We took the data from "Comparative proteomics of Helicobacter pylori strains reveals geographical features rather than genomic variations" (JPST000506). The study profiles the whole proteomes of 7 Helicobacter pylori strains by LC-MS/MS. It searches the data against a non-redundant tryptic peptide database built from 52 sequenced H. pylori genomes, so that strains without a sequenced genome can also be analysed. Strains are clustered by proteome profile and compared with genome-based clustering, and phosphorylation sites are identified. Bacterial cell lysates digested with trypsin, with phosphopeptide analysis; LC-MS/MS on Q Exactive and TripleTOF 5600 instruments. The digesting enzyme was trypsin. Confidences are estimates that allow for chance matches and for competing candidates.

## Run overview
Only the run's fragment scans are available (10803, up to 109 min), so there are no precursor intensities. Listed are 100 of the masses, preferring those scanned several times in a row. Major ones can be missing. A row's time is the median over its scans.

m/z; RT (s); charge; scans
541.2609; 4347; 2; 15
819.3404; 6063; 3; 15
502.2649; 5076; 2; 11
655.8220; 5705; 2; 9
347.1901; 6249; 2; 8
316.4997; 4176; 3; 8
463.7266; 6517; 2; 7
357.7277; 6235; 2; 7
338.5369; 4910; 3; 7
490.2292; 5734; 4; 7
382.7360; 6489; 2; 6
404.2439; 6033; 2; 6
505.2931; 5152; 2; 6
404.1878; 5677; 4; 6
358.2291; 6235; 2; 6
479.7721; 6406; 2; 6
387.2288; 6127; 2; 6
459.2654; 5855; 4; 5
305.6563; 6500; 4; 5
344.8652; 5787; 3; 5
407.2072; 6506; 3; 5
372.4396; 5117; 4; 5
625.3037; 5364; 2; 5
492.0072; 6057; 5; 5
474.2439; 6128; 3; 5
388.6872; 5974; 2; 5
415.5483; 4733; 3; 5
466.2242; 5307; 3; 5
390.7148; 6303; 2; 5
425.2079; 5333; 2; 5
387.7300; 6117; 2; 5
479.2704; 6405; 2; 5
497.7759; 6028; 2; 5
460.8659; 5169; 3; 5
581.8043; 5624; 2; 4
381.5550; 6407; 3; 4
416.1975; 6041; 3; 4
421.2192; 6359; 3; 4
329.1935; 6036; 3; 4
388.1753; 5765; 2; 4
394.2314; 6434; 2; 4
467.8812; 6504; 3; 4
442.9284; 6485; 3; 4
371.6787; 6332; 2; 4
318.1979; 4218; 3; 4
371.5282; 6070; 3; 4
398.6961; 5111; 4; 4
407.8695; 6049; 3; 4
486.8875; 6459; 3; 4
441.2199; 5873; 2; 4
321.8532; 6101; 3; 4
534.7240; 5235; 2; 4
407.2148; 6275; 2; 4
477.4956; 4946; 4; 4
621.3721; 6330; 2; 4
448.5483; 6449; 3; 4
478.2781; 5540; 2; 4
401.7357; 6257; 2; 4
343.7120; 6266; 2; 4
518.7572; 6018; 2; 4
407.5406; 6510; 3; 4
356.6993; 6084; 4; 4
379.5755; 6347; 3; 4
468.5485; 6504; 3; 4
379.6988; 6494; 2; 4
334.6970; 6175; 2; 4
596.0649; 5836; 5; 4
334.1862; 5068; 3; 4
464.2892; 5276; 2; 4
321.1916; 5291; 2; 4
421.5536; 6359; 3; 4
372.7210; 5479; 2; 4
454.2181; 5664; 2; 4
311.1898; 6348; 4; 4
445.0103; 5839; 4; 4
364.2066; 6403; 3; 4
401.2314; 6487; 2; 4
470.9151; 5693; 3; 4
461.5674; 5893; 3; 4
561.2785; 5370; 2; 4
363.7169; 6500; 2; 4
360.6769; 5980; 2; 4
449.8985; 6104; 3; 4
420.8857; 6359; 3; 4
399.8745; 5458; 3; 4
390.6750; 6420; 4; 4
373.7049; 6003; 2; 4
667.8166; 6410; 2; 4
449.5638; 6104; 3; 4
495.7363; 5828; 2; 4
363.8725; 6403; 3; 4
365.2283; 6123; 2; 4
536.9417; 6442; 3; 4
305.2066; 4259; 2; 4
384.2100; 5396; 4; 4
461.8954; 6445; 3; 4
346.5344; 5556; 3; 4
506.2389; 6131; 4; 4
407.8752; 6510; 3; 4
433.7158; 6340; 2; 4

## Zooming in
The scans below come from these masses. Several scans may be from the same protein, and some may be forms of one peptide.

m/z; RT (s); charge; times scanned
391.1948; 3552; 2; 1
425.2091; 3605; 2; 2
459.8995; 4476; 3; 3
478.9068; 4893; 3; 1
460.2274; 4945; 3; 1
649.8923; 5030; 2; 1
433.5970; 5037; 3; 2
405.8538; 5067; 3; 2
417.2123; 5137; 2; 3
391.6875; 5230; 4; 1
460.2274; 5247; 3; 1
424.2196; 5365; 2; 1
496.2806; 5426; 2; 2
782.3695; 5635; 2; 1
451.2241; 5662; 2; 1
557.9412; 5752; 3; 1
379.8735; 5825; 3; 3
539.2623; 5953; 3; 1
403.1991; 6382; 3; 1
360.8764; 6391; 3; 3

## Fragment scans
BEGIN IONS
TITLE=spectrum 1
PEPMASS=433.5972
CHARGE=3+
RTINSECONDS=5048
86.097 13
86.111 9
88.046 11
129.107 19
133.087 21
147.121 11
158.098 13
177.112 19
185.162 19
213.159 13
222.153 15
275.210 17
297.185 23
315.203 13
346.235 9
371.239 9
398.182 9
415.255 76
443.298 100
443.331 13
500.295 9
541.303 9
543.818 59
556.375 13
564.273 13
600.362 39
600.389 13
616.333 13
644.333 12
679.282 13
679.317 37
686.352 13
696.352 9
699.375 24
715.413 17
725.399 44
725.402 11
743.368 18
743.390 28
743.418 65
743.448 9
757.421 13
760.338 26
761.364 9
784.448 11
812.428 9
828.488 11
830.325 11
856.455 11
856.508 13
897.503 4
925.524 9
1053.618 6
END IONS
Likeliest peptide: VIDRGTTIPAKK
ID confidence: 0.99
Protein: Chaperone protein DnaK (dnaK, P55994)
Labelled peaks: imm. L/I 86.097; a2 185.162; b2 213.159; y4++ 222.153; y2 275.210; y4 443.298; b5 541.303; y10++ 543.818; y5 556.375; y11++ 600.362; a7 715.413; b7-H2O 725.399; b7 743.418

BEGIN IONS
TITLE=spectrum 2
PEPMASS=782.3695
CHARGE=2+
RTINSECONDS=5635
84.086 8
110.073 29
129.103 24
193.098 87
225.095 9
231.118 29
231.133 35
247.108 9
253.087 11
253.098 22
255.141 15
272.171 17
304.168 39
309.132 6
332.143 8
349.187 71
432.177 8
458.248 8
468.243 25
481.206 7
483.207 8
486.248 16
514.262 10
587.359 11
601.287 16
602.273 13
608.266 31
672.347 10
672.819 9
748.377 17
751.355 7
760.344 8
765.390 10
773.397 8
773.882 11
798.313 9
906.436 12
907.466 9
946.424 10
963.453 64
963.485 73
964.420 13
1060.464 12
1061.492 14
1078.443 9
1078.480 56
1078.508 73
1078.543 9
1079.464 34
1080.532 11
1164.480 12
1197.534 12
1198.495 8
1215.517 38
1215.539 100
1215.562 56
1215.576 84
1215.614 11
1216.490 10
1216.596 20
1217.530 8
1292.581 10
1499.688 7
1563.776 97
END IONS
Likeliest peptide: (+57.02)-YKHDGGTSFNQPR
ID confidence: 0.50
Runners-up: YK(+57.02)HDGGTSFNQPR (0.25)
Protein: Heme transporter BhuA (bhuA_1, A0AAD1DAA1), if the peptide is right
Labelled peaks (best match): imm. H 110.073; a1 193.098; y2-NH3 255.141; y2 272.171; b2 349.187; a3 458.248; b3-H2O 468.243; b3 486.248; y6 748.377; y8 906.436; y9-NH3 946.424; y9 963.453; y10-H2O 1060.464; y10 1078.480; y11-H2O 1197.534; y11 1215.539; b11 1292.581

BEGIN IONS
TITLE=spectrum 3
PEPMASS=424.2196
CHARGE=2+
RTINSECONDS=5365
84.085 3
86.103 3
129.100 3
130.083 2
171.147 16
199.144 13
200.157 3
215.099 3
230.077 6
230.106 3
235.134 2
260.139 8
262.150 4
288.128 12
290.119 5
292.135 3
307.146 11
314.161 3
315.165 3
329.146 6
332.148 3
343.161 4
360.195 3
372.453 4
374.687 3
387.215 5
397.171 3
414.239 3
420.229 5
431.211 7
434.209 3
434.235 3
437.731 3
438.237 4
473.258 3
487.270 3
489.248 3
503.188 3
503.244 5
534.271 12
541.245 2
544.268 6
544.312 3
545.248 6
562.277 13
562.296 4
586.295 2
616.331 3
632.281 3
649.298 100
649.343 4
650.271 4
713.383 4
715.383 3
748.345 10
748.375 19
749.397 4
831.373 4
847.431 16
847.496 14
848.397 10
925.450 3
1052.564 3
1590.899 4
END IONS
Likeliest peptide: VVDNIC(+57.02)K
ID confidence: 0.99
Protein: Type IIS restriction enzyme R protein (MBOIIR) (A0A6F8EMR2)
Labelled peaks: a2 171.147; b2 199.144; internal DN 230.077; y2-NH3 290.119; y2 307.146; internal VDN 329.146; internal DNI 343.161; y6++ 374.687; y3 420.229; y4 534.271; y5 649.298; y6 748.375; precursor 847.431

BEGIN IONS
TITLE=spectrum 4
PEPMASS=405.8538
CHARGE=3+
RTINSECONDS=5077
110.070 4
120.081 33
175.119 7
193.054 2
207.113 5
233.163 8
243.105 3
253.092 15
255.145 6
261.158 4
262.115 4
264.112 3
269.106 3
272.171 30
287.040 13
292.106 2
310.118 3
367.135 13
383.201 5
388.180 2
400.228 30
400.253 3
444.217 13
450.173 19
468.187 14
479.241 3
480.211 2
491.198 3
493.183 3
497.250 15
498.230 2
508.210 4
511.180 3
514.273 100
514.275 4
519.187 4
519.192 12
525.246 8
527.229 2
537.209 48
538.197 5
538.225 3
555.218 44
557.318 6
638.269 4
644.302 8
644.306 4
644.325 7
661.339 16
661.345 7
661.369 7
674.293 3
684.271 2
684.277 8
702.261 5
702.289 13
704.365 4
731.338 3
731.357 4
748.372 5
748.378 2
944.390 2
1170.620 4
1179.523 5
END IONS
Likeliest peptide: HDGGTSFNQPR
ID confidence: 0.99
Protein: Heme transporter BhuA (bhuA_1, A0AAD1DAA1)
Labelled peaks: imm. H 110.070; imm. F 120.081; y1 175.119; b2 253.092; y2-NH3 255.145; b6-H2O++ 269.106; y2 272.171; b3-H2O 292.106; b3 310.118; b4 367.135; y3-NH3 383.201; y3 400.228; b5-H2O 450.173; b5 468.187; y4-NH3 497.250; y4 514.273; b6-H2O 537.209; b6 555.218; y5-NH3 644.306; y5 661.339; a7 674.293; b7-H2O 684.271; b7 702.289; y6-NH3 731.338; y6 748.372; b9 944.390

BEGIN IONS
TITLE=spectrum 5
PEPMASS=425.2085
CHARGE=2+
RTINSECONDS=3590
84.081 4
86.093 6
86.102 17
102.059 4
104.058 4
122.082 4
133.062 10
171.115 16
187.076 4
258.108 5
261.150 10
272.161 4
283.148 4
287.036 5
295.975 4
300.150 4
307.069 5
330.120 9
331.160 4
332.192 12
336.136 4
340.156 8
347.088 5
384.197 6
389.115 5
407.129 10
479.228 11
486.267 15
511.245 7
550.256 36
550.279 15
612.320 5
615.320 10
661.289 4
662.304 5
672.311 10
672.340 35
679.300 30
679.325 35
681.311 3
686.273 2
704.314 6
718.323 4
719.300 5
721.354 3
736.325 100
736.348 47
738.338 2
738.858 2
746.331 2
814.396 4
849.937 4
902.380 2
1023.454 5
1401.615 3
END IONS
Likeliest peptide: LGEAM(+15.99)ANK
ID confidence: 0.99
Protein: Chaperone protein DnaK (dnaK, P55994)
Labelled peaks: imm. K-NH3 84.081; b2 171.115; internal GEA 258.108; a3 272.161; b3 300.150; y3 332.192; y6++ 340.156; y4 479.228; y5-CH4SO 486.267; y5 550.256; y6-H2O 661.289; y6 679.300; b7-NH3 686.273; y7-H2O 718.323; y7-NH3 719.300; y7 736.325

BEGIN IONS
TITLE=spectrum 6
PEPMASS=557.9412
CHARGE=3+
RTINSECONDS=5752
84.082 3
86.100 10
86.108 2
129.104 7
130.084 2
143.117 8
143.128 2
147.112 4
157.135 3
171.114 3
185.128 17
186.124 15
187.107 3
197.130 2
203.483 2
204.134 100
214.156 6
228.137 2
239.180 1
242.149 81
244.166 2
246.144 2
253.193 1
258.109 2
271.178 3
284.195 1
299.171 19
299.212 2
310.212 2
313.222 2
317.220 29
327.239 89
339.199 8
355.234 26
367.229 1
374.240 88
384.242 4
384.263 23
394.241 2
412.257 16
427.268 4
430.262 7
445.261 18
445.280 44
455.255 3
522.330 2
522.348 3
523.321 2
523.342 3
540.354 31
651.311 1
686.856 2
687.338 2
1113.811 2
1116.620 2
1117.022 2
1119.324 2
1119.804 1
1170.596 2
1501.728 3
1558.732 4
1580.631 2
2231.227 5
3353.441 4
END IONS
Likeliest peptide: LGEAMANK(+57.02)NNAEQPK
ID confidence: 0.20
Runners-up: LGEAMANKNNAE(+57.02)QPK (0.15)
Protein: Chaperone protein DnaK (dnaK, P55994), if the peptide is right
Labelled peaks (best match): imm. K-NH3 84.082; y1-H2O 129.104; y1-NH3 130.084; a2 143.117; y1 147.112; b2 171.114; y2 244.166; y11++ 651.311; y10 1170.596; y13 1501.728; y14 1558.732

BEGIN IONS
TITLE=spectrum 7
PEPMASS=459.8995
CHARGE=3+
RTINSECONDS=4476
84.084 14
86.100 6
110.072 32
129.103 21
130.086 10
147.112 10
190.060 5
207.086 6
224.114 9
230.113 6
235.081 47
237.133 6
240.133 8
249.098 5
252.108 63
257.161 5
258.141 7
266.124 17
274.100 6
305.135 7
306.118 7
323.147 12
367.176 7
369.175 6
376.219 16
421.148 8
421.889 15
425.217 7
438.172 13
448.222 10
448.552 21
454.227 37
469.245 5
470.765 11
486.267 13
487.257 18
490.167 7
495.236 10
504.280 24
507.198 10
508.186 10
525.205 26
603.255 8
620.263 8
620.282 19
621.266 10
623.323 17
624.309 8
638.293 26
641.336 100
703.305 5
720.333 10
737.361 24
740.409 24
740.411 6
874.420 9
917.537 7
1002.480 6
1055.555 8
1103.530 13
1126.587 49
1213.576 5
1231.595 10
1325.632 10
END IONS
Likeliest peptide: NHADSLVHQTQK
ID confidence: 0.99
Protein: a variant or close relative of Chaperone protein DnaK (dnaK, P55994)
Labelled peaks: imm. H 110.072; y1-H2O 129.103; y1-NH3 130.086; y1 147.112; a2 224.114; internal QT 230.113; b2-NH3 235.081; internal VH 237.133; b2 252.108; y2-H2O 257.161; y2-NH3 258.141; internal HQ 266.124; b3-H2O 305.135; b3-NH3 306.118; b3 323.147; internal HQT 367.176; y3 376.219; b4-NH3 421.148; y11+++ 421.889; b4 438.172; precursor-NH3+++ 454.227; y8++ 470.765; y4-H2O 486.267; y4-NH3 487.257; internal HQTQ 495.236; y4 504.280; b5-H2O 507.198; b5-NH3 508.186; b5 525.205; b6-H2O 620.282; b6-NH3 621.266; y5-H2O 623.323; y5-NH3 624.309; b6 638.293; y5 641.336; b7-NH3 720.333; b7 737.361; y6 740.409; b8 874.420; b9 1002.480; y9 1055.555; b10 1103.530; y10 1126.587; b11-H2O 1213.576; b11 1231.595

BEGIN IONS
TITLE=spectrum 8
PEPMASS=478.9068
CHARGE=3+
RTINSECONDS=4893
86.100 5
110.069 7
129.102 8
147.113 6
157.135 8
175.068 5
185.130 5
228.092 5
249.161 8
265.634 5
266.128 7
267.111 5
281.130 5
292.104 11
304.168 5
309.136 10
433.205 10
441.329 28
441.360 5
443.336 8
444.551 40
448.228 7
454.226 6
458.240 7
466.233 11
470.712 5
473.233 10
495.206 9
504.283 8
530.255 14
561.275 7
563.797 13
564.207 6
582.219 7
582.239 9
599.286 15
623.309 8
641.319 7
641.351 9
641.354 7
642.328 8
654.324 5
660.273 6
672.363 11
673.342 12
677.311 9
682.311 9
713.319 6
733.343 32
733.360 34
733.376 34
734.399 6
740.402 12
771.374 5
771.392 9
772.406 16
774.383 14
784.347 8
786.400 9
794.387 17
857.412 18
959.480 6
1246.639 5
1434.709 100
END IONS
Likeliest peptide: NH(+57.02)ADSLVHQTQK
ID confidence: 0.45
Runners-up: (+57.02)-NHADSLVHQTQK (0.25)
Protein: a variant or close relative of Chaperone protein DnaK (dnaK, P55994), if the peptide is right
Labelled peaks (best match): imm. H 110.069; y1-H2O 129.102; y1 147.113; b2-NH3 292.104; b2 309.136; precursor-NH3+++ 473.233; y4 504.283; b9++ 530.255; y10++ 563.797; b5-H2O 564.207; b5 582.219; b6-H2O 677.311; y6 740.402; b7 794.387; precursor 1434.709

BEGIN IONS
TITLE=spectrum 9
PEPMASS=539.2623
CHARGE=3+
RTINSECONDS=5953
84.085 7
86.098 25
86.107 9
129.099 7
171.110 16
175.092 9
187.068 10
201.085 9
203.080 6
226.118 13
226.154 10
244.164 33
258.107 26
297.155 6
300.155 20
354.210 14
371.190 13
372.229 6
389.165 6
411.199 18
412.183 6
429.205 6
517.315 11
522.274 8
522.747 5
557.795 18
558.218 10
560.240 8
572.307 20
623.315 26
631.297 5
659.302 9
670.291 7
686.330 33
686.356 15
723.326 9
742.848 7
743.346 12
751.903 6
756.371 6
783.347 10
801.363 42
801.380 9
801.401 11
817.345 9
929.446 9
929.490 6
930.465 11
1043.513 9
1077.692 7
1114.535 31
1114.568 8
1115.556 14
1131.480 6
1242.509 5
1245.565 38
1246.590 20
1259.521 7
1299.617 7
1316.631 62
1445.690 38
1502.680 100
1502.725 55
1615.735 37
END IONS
Compared with scan 5, this peptide measures about 766.36 Da heavier. Recurring here: scan 5's b2 and b3. Moved by the same mass, divided by the ion's charge: that scan's y4 to 1245.565 (y11 here), y5 to 1316.631 (y12 here), y6 to 1445.690 (y13 here), y6++ to 723.326 (y13++ here), y7 to 1502.680 (y14 here).
Likeliest peptide: LGEAMANKN(+0.98)NAEQPK
ID confidence: 0.70
Runners-up: LGEAMANKNN(+0.98)AEQPK (0.20); LGEAMAN(+0.98)KNNAEQPK (0.05)
Protein: Chaperone protein DnaK (dnaK, P55994)
Labelled peaks (best match): imm. L/I 86.098; b2 171.110; internal QP 226.118; y2-H2O 226.154; y2 244.164; internal EQ 258.107; b3 300.155; b4 371.190; y3 372.229; b10++ 522.747; y5 572.307; b7-NH3 670.291; y6 686.356; y13++ 723.326; y14-H2O++ 742.848; y14-NH3++ 743.346; y7 801.380; y9 1043.513; y10 1114.535; y11 1245.565; y12-NH3 1299.617; y12 1316.631; y13 1445.690; y14 1502.680

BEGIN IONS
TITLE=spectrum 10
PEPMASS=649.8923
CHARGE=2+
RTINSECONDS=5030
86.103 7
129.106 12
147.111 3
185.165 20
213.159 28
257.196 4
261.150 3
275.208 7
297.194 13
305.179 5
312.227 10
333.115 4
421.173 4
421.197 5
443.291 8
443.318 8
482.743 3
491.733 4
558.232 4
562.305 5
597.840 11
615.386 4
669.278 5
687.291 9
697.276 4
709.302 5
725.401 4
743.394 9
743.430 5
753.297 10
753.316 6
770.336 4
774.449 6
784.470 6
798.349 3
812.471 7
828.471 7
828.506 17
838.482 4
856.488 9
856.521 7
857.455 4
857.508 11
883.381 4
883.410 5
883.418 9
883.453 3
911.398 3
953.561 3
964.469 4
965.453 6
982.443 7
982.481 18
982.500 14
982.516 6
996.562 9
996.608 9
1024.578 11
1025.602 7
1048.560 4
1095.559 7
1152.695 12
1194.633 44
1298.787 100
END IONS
The same neutral mass as scan 1, in a different charge state and at about the same time. Recurring here: scan 1's b2, y2 and y4.
Likeliest peptide: VIDRGTTIPAKK
ID confidence: 0.90
Protein: Chaperone protein DnaK (dnaK, P55994)
Labelled peaks: y1 147.111; a2 185.165; b2 213.159; y2-H2O 257.196; y2 275.208; y4 443.291; b7-H2O 725.401; b7 743.394; b8-H2O 838.482; b8 856.488; b10 1024.578; b11 1152.695

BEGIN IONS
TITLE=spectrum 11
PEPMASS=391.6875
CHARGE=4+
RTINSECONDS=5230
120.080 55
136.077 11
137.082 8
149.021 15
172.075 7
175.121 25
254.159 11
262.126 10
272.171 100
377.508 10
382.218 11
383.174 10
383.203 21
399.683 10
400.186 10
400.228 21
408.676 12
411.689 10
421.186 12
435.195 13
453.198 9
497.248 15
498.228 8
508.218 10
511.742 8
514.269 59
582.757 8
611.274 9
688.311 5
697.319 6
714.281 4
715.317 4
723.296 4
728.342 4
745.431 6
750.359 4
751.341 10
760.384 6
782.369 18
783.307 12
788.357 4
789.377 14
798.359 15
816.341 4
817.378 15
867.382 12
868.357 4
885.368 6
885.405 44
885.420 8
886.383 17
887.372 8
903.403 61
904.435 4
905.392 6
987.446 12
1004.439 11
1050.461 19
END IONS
Against scan 4, this peptide measures about 348.18 Da heavier. Recurring here: scan 4's y1, y2, y3 and y4. Shifted by that mass: scan 4's b4 to 715.317 (b6 here), b6 to 903.403 (b8 here), b7 to 1050.461 (b9 here).
Likeliest peptide: (+57.02)-YKHDGGTSFNQPR
ID confidence: 0.50
Runners-up: YKH(+57.02)DGGTSFNQPR (0.15); YK(+57.02)HDGGTSFNQPR (0.05)
Protein: Heme transporter BhuA (bhuA_1, A0AAD1DAA1), if the peptide is right
Labelled peaks (best match): imm. F 120.080; imm. Y 136.077; y1 175.121; y2-H2O 254.159; y2 272.171; y3-H2O 382.218; y3-NH3 383.203; b7-H2O++ 399.683; b7-H2O++ iso1 400.186; y3 400.228; y4-NH3 497.248; y4 514.269; b10++ 582.757; b6-H2O 697.319; b6 715.317; precursor++ 782.369; b7-H2O 798.359; b8-H2O 885.368; b8-NH3 886.383; b8 903.403; b9 1050.461

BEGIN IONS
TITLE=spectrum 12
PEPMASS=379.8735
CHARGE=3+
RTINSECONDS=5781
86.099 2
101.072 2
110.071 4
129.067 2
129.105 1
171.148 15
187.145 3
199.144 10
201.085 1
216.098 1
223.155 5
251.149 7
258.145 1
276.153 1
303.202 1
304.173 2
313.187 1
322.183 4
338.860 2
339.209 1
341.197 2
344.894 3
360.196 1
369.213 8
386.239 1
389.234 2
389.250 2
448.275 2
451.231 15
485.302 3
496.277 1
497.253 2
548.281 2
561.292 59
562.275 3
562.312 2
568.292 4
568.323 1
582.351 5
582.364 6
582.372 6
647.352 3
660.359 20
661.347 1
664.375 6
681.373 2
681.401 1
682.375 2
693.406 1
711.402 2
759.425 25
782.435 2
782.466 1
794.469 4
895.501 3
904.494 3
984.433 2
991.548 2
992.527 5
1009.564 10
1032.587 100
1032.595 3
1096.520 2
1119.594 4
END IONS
Likeliest peptide: GANTLIAHQGR
ID confidence: 0.90
Protein: Bifunctional NAD(P)H-hydrate repair enzyme (nnrD, A0AB36KDX0)
Labelled peaks: imm. L/I 86.099; a2 101.072; imm. H 110.071; b2 129.067; y6++ 341.197; y3 360.196; y9-H2O++ 496.277; y4 497.253; y5 568.292; y6 681.373; y7 794.469; y8 895.501; y9-H2O 991.548; y9-NH3 992.527; y9 1009.564

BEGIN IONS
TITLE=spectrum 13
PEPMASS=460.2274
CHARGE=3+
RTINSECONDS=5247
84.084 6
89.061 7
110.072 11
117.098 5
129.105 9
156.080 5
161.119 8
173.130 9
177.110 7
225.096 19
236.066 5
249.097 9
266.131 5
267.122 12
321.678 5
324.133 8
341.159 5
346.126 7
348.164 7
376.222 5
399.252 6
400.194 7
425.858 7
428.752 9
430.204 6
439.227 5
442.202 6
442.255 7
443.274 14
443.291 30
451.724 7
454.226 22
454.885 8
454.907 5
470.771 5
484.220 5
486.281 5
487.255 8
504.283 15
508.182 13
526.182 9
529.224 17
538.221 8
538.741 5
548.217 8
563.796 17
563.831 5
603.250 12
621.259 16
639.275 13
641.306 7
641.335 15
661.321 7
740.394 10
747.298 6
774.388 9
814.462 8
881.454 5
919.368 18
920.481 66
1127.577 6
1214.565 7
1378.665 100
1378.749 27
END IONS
Compared with scan 7, this peptide measures about 0.98 Da heavier. The peaks in common include that scan's y3, y4, y5, y6 and y8++. Moved by the same mass: scan 7's b3 to 324.133, b5 to 526.182, b6 to 639.275.
Likeliest peptide: N(+0.98)HADSLVHQTQK
ID confidence: 0.99
Protein: a variant or close relative of Chaperone protein DnaK (dnaK, P55994)
Labelled peaks: imm. H 110.072; a2 225.096; b2-NH3 236.066; b3 324.133; y3 376.222; precursor-H2O+++ 454.226; y8++ 470.771; y4-NH3 487.255; y4 504.283; b5-H2O 508.182; b5 526.182; y10++ 563.796; b6-H2O 621.259; b6 639.275; y5 641.335; y6 740.394; b11-H2O 1214.565; precursor 1378.665

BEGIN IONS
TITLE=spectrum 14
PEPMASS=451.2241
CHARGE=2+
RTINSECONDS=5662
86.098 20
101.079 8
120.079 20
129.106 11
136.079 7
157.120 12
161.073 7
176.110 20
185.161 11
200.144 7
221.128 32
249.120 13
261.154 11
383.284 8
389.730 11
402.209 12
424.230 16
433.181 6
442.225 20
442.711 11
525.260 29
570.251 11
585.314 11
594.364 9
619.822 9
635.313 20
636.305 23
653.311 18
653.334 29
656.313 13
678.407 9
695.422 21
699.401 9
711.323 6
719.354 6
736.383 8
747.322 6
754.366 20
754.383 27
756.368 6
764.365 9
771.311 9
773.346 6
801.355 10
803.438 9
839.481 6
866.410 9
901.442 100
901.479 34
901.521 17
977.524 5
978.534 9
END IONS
Likeliest peptide: FTQTYGGK
ID confidence: 0.95
Protein: Vacuolating cytotoxin domain-containing protein (HG562_03850, A0AAE7P9E8)
Labelled peaks: imm. F 120.079; a2 221.128; b2 249.120; y3 261.154; precursor-H2O++ 442.225; precursor-NH3++ 442.711; y5 525.260; y6-H2O 635.313; y6-NH3 636.305; y6 653.334; y7 754.366

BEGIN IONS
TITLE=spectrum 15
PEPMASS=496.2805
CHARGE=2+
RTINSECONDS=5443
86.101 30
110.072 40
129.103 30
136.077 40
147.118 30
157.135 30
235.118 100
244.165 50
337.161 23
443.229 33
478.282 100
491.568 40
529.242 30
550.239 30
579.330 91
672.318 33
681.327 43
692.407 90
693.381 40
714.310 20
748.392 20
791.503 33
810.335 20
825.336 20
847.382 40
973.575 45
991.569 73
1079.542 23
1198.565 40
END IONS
Likeliest peptide: EAVLTPHPK
ID confidence: 0.98
Protein: Bifunctional NAD(P)H-hydrate repair enzyme (nnrD, A0AB36KDX0)
Labelled peaks: imm. H 110.072; y1-H2O 129.103; y2 244.165; y4 478.282; y5 579.330; y6 692.407; b7 748.392

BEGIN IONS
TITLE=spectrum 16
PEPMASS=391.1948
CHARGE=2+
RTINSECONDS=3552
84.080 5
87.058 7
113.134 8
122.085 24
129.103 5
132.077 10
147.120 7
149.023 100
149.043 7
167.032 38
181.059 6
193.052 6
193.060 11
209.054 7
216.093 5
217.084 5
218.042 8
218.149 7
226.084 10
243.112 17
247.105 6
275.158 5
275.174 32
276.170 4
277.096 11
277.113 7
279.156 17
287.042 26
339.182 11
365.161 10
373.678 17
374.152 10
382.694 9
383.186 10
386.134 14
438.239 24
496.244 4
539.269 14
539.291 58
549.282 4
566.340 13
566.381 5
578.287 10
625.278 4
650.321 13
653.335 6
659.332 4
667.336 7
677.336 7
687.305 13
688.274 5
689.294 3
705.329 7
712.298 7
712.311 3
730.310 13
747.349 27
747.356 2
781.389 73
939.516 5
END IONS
Likeliest peptide: NQTYGAK
ID confidence: 0.99
Protein: Heme transporter BhuA (bhuA_1, A0AAD1DAA1)
Labelled peaks: imm. K-NH3 84.080; y1-H2O 129.103; y2 218.149; b2-NH3 226.084; b2 243.112; y3 275.174; y4 438.239; y5 539.291; y6-NH3 650.321; y6 667.336; precursor 781.389

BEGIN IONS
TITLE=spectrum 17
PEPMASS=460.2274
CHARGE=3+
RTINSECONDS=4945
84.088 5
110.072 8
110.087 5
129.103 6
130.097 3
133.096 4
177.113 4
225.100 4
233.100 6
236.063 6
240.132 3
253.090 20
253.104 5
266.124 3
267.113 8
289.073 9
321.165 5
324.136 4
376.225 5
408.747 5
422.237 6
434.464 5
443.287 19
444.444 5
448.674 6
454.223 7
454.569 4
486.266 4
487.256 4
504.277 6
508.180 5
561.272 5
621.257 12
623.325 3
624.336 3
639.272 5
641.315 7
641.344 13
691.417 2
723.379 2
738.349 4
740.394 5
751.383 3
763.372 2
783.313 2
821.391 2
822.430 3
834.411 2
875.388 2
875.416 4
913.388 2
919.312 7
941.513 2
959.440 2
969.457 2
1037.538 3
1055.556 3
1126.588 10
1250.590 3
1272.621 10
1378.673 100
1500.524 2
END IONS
Same precursor as scan 13, but 5 min earlier. Recurring here: that scan's b3, b6, y3, y4, y5 and y6.
Likeliest peptide: N(+0.98)HADSLVHQTQK
ID confidence: 0.98
Protein: a variant or close relative of Chaperone protein DnaK (dnaK, P55994)
Labelled peaks: imm. H 110.072; y1-H2O 129.103; a2 225.100; b2-NH3 236.063; b2 253.090; b3 324.136; y3 376.225; precursor-H2O+++ 454.223; y4-H2O 486.266; y4-NH3 487.256; y4 504.277; b5-H2O 508.180; b6-H2O 621.257; y5-H2O 623.325; b6 639.272; y5 641.344; y6-NH3 723.379; b7 738.349; y6 740.394; b8 875.388; y9-H2O 1037.538; y9 1055.556; y10 1126.588; precursor 1378.673

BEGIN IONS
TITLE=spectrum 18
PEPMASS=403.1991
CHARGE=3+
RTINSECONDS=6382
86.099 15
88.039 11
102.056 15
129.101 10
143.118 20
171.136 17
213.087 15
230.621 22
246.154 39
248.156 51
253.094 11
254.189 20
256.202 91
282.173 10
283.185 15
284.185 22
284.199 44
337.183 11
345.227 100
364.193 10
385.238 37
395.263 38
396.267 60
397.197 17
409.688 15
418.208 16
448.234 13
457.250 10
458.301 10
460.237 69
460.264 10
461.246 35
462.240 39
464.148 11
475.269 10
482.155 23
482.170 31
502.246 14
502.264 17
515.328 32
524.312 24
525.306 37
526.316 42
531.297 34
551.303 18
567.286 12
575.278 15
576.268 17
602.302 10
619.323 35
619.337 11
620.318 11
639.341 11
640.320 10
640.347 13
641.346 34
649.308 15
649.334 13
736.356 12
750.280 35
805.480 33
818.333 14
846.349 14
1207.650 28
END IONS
Likeliest peptide: DHNDPNGLVAR
ID confidence: 0.99
Protein: Type IV secretion system protein CagE (cagE, Q48252)
Labelled peaks: imm. L/I 86.099; a1 88.039; y2 246.154; b2 253.094; internal LVA 284.199; y3 345.227; precursor-H2O+++ 397.197; y4 458.301; b4-H2O 464.148; b4 482.170; y5 515.328; b7 750.280; b8-NH3 846.349

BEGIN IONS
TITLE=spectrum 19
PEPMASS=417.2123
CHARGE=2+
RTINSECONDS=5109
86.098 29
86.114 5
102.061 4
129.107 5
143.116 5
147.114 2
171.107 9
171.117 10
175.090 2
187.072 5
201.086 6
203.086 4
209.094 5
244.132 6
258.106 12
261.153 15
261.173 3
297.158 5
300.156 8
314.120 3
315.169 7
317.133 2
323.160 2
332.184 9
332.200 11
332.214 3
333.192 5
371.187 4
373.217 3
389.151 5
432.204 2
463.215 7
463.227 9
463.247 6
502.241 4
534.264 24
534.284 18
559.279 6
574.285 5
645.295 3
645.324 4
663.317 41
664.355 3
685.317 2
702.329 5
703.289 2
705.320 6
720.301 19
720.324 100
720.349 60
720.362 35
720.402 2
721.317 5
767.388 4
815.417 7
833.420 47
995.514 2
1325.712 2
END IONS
Against scan 5, the neutral mass is about 15.99 Da lighter. Shared peaks include scan 5's b3 and y3. Moved by the same mass: scan 5's y4 to 463.227, y5 to 534.264, y6 to 663.317, y7 to 720.324.
Likeliest peptide: LGEAMANK
ID confidence: 0.99
Protein: Chaperone protein DnaK (dnaK, P55994)
Labelled peaks: imm. L/I 86.098; a2 143.116; y1 147.114; internal EA 201.086; y2-NH3 244.132; internal GEA 258.106; y2 261.153; b3 300.156; y3-NH3 315.169; y6-H2O++ 323.160; y3 332.184; b4 371.187; y4 463.227; b5 502.241; y5 534.264; y6-H2O 645.295; y6 663.317; y7-H2O 702.329; y7-NH3 703.289; y7 720.324

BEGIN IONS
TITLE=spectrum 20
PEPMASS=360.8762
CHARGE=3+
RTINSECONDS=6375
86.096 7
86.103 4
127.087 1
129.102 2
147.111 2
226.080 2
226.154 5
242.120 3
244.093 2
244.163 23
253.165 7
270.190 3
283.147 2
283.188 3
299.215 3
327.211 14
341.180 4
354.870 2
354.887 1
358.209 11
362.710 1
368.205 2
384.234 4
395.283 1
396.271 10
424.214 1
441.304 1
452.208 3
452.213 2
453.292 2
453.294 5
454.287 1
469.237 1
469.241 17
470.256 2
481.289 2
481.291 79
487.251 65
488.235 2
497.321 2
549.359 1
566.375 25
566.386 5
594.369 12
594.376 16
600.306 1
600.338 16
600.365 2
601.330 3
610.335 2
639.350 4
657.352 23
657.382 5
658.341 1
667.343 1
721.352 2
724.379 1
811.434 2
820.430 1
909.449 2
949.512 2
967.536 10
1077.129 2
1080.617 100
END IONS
Likeliest peptide: LRGPGLENPK
ID confidence: 0.99
Protein: a variant or close relative of Aspartate--tRNA(Asp/Asn) ligase (aspS, Q9ZLL9)
Labelled peaks: imm. L/I 86.096; b2-NH3++ 127.087; y1-H2O 129.102; y1 147.111; internal EN-H2O 226.080; y2-H2O 226.154; internal EN 244.093; y2 244.163; b2-NH3 253.165; b2 270.190; a3 299.215; b3 327.211; y3-NH3 341.180; precursor-H2O+++ 354.870; y3 358.209; internal RGPG 368.205; a5 453.292; y4-H2O 469.241; b5 481.289; y4 487.251; a6 566.375; b6 594.369; y5 600.338; y6-H2O 639.350; y6 657.352; y8 811.434; b8-NH3 820.430; y9-H2O 949.512; y9 967.536; precursor 1080.617

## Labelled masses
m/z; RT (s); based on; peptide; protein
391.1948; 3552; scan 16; NQTYGAK; Heme transporter BhuA (A0AAD1DAA1)
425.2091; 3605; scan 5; LGEAM(+15.99)ANK; dnaK
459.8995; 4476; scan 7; NHADSLVHQTQK; a variant or close relative of dnaK
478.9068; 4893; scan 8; NH(+57.02)ADSLVHQTQK (only a guess); a variant or close relative of dnaK, if the peptide is right
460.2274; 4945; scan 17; N(+0.98)HADSLVHQTQK; a variant or close relative of dnaK
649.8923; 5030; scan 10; VIDRGTTIPAKK; dnaK
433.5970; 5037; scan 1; VIDRGTTIPAKK; dnaK
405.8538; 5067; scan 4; HDGGTSFNQPR; Heme transporter BhuA (A0AAD1DAA1)
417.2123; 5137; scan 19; LGEAMANK; dnaK
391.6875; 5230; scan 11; (+57.02)-YKHDGGTSFNQPR (uncertain); Heme transporter BhuA (A0AAD1DAA1), if the peptide is right
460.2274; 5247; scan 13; N(+0.98)HADSLVHQTQK; a variant or close relative of dnaK
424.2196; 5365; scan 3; VVDNIC(+57.02)K; Type IIS restriction enzyme R protein (MBOIIR) (A0A6F8EMR2)
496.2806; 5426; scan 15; EAVLTPHPK; nnrD
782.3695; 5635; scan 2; (+57.02)-YKHDGGTSFNQPR (only a guess); Heme transporter BhuA (A0AAD1DAA1), if the peptide is right
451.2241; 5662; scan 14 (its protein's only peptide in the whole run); FTQTYGGK; Vacuolating cytotoxin domain-containing protein (A0AAE7P9E8) (rests on one peptide)
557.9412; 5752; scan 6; LGEAMANK(+57.02)NNAEQPK (only a guess); dnaK, if the peptide is right
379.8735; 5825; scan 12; GANTLIAHQGR; nnrD
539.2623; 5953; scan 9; LGEAMANKN(+0.98)NAEQPK (site uncertain); dnaK
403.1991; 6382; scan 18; DHNDPNGLVAR; cagE
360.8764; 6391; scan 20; LRGPGLENPK; a variant or close relative of aspS

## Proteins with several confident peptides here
- Scans 1, 5, 7, 9, 10, 13, 17 and 19: 4 peptides of Chaperone protein DnaK (dnaK, P55994) or of its close relatives. Scans 6 and 8 may belong here too.
- Scans 4 and 16: 2 peptides of Heme transporter BhuA (bhuA_1, A0AAD1DAA1). These scans cover residues 156-162 and 310-320 of its 863 residues. Scans 2 and 11 may belong here too.
- Scans 12 and 15: 2 peptides of Bifunctional NAD(P)H-hydrate repair enzyme (nnrD, A0AB36KDX0). These scans cover residues 334-342 and 384-394 of its 464 residues.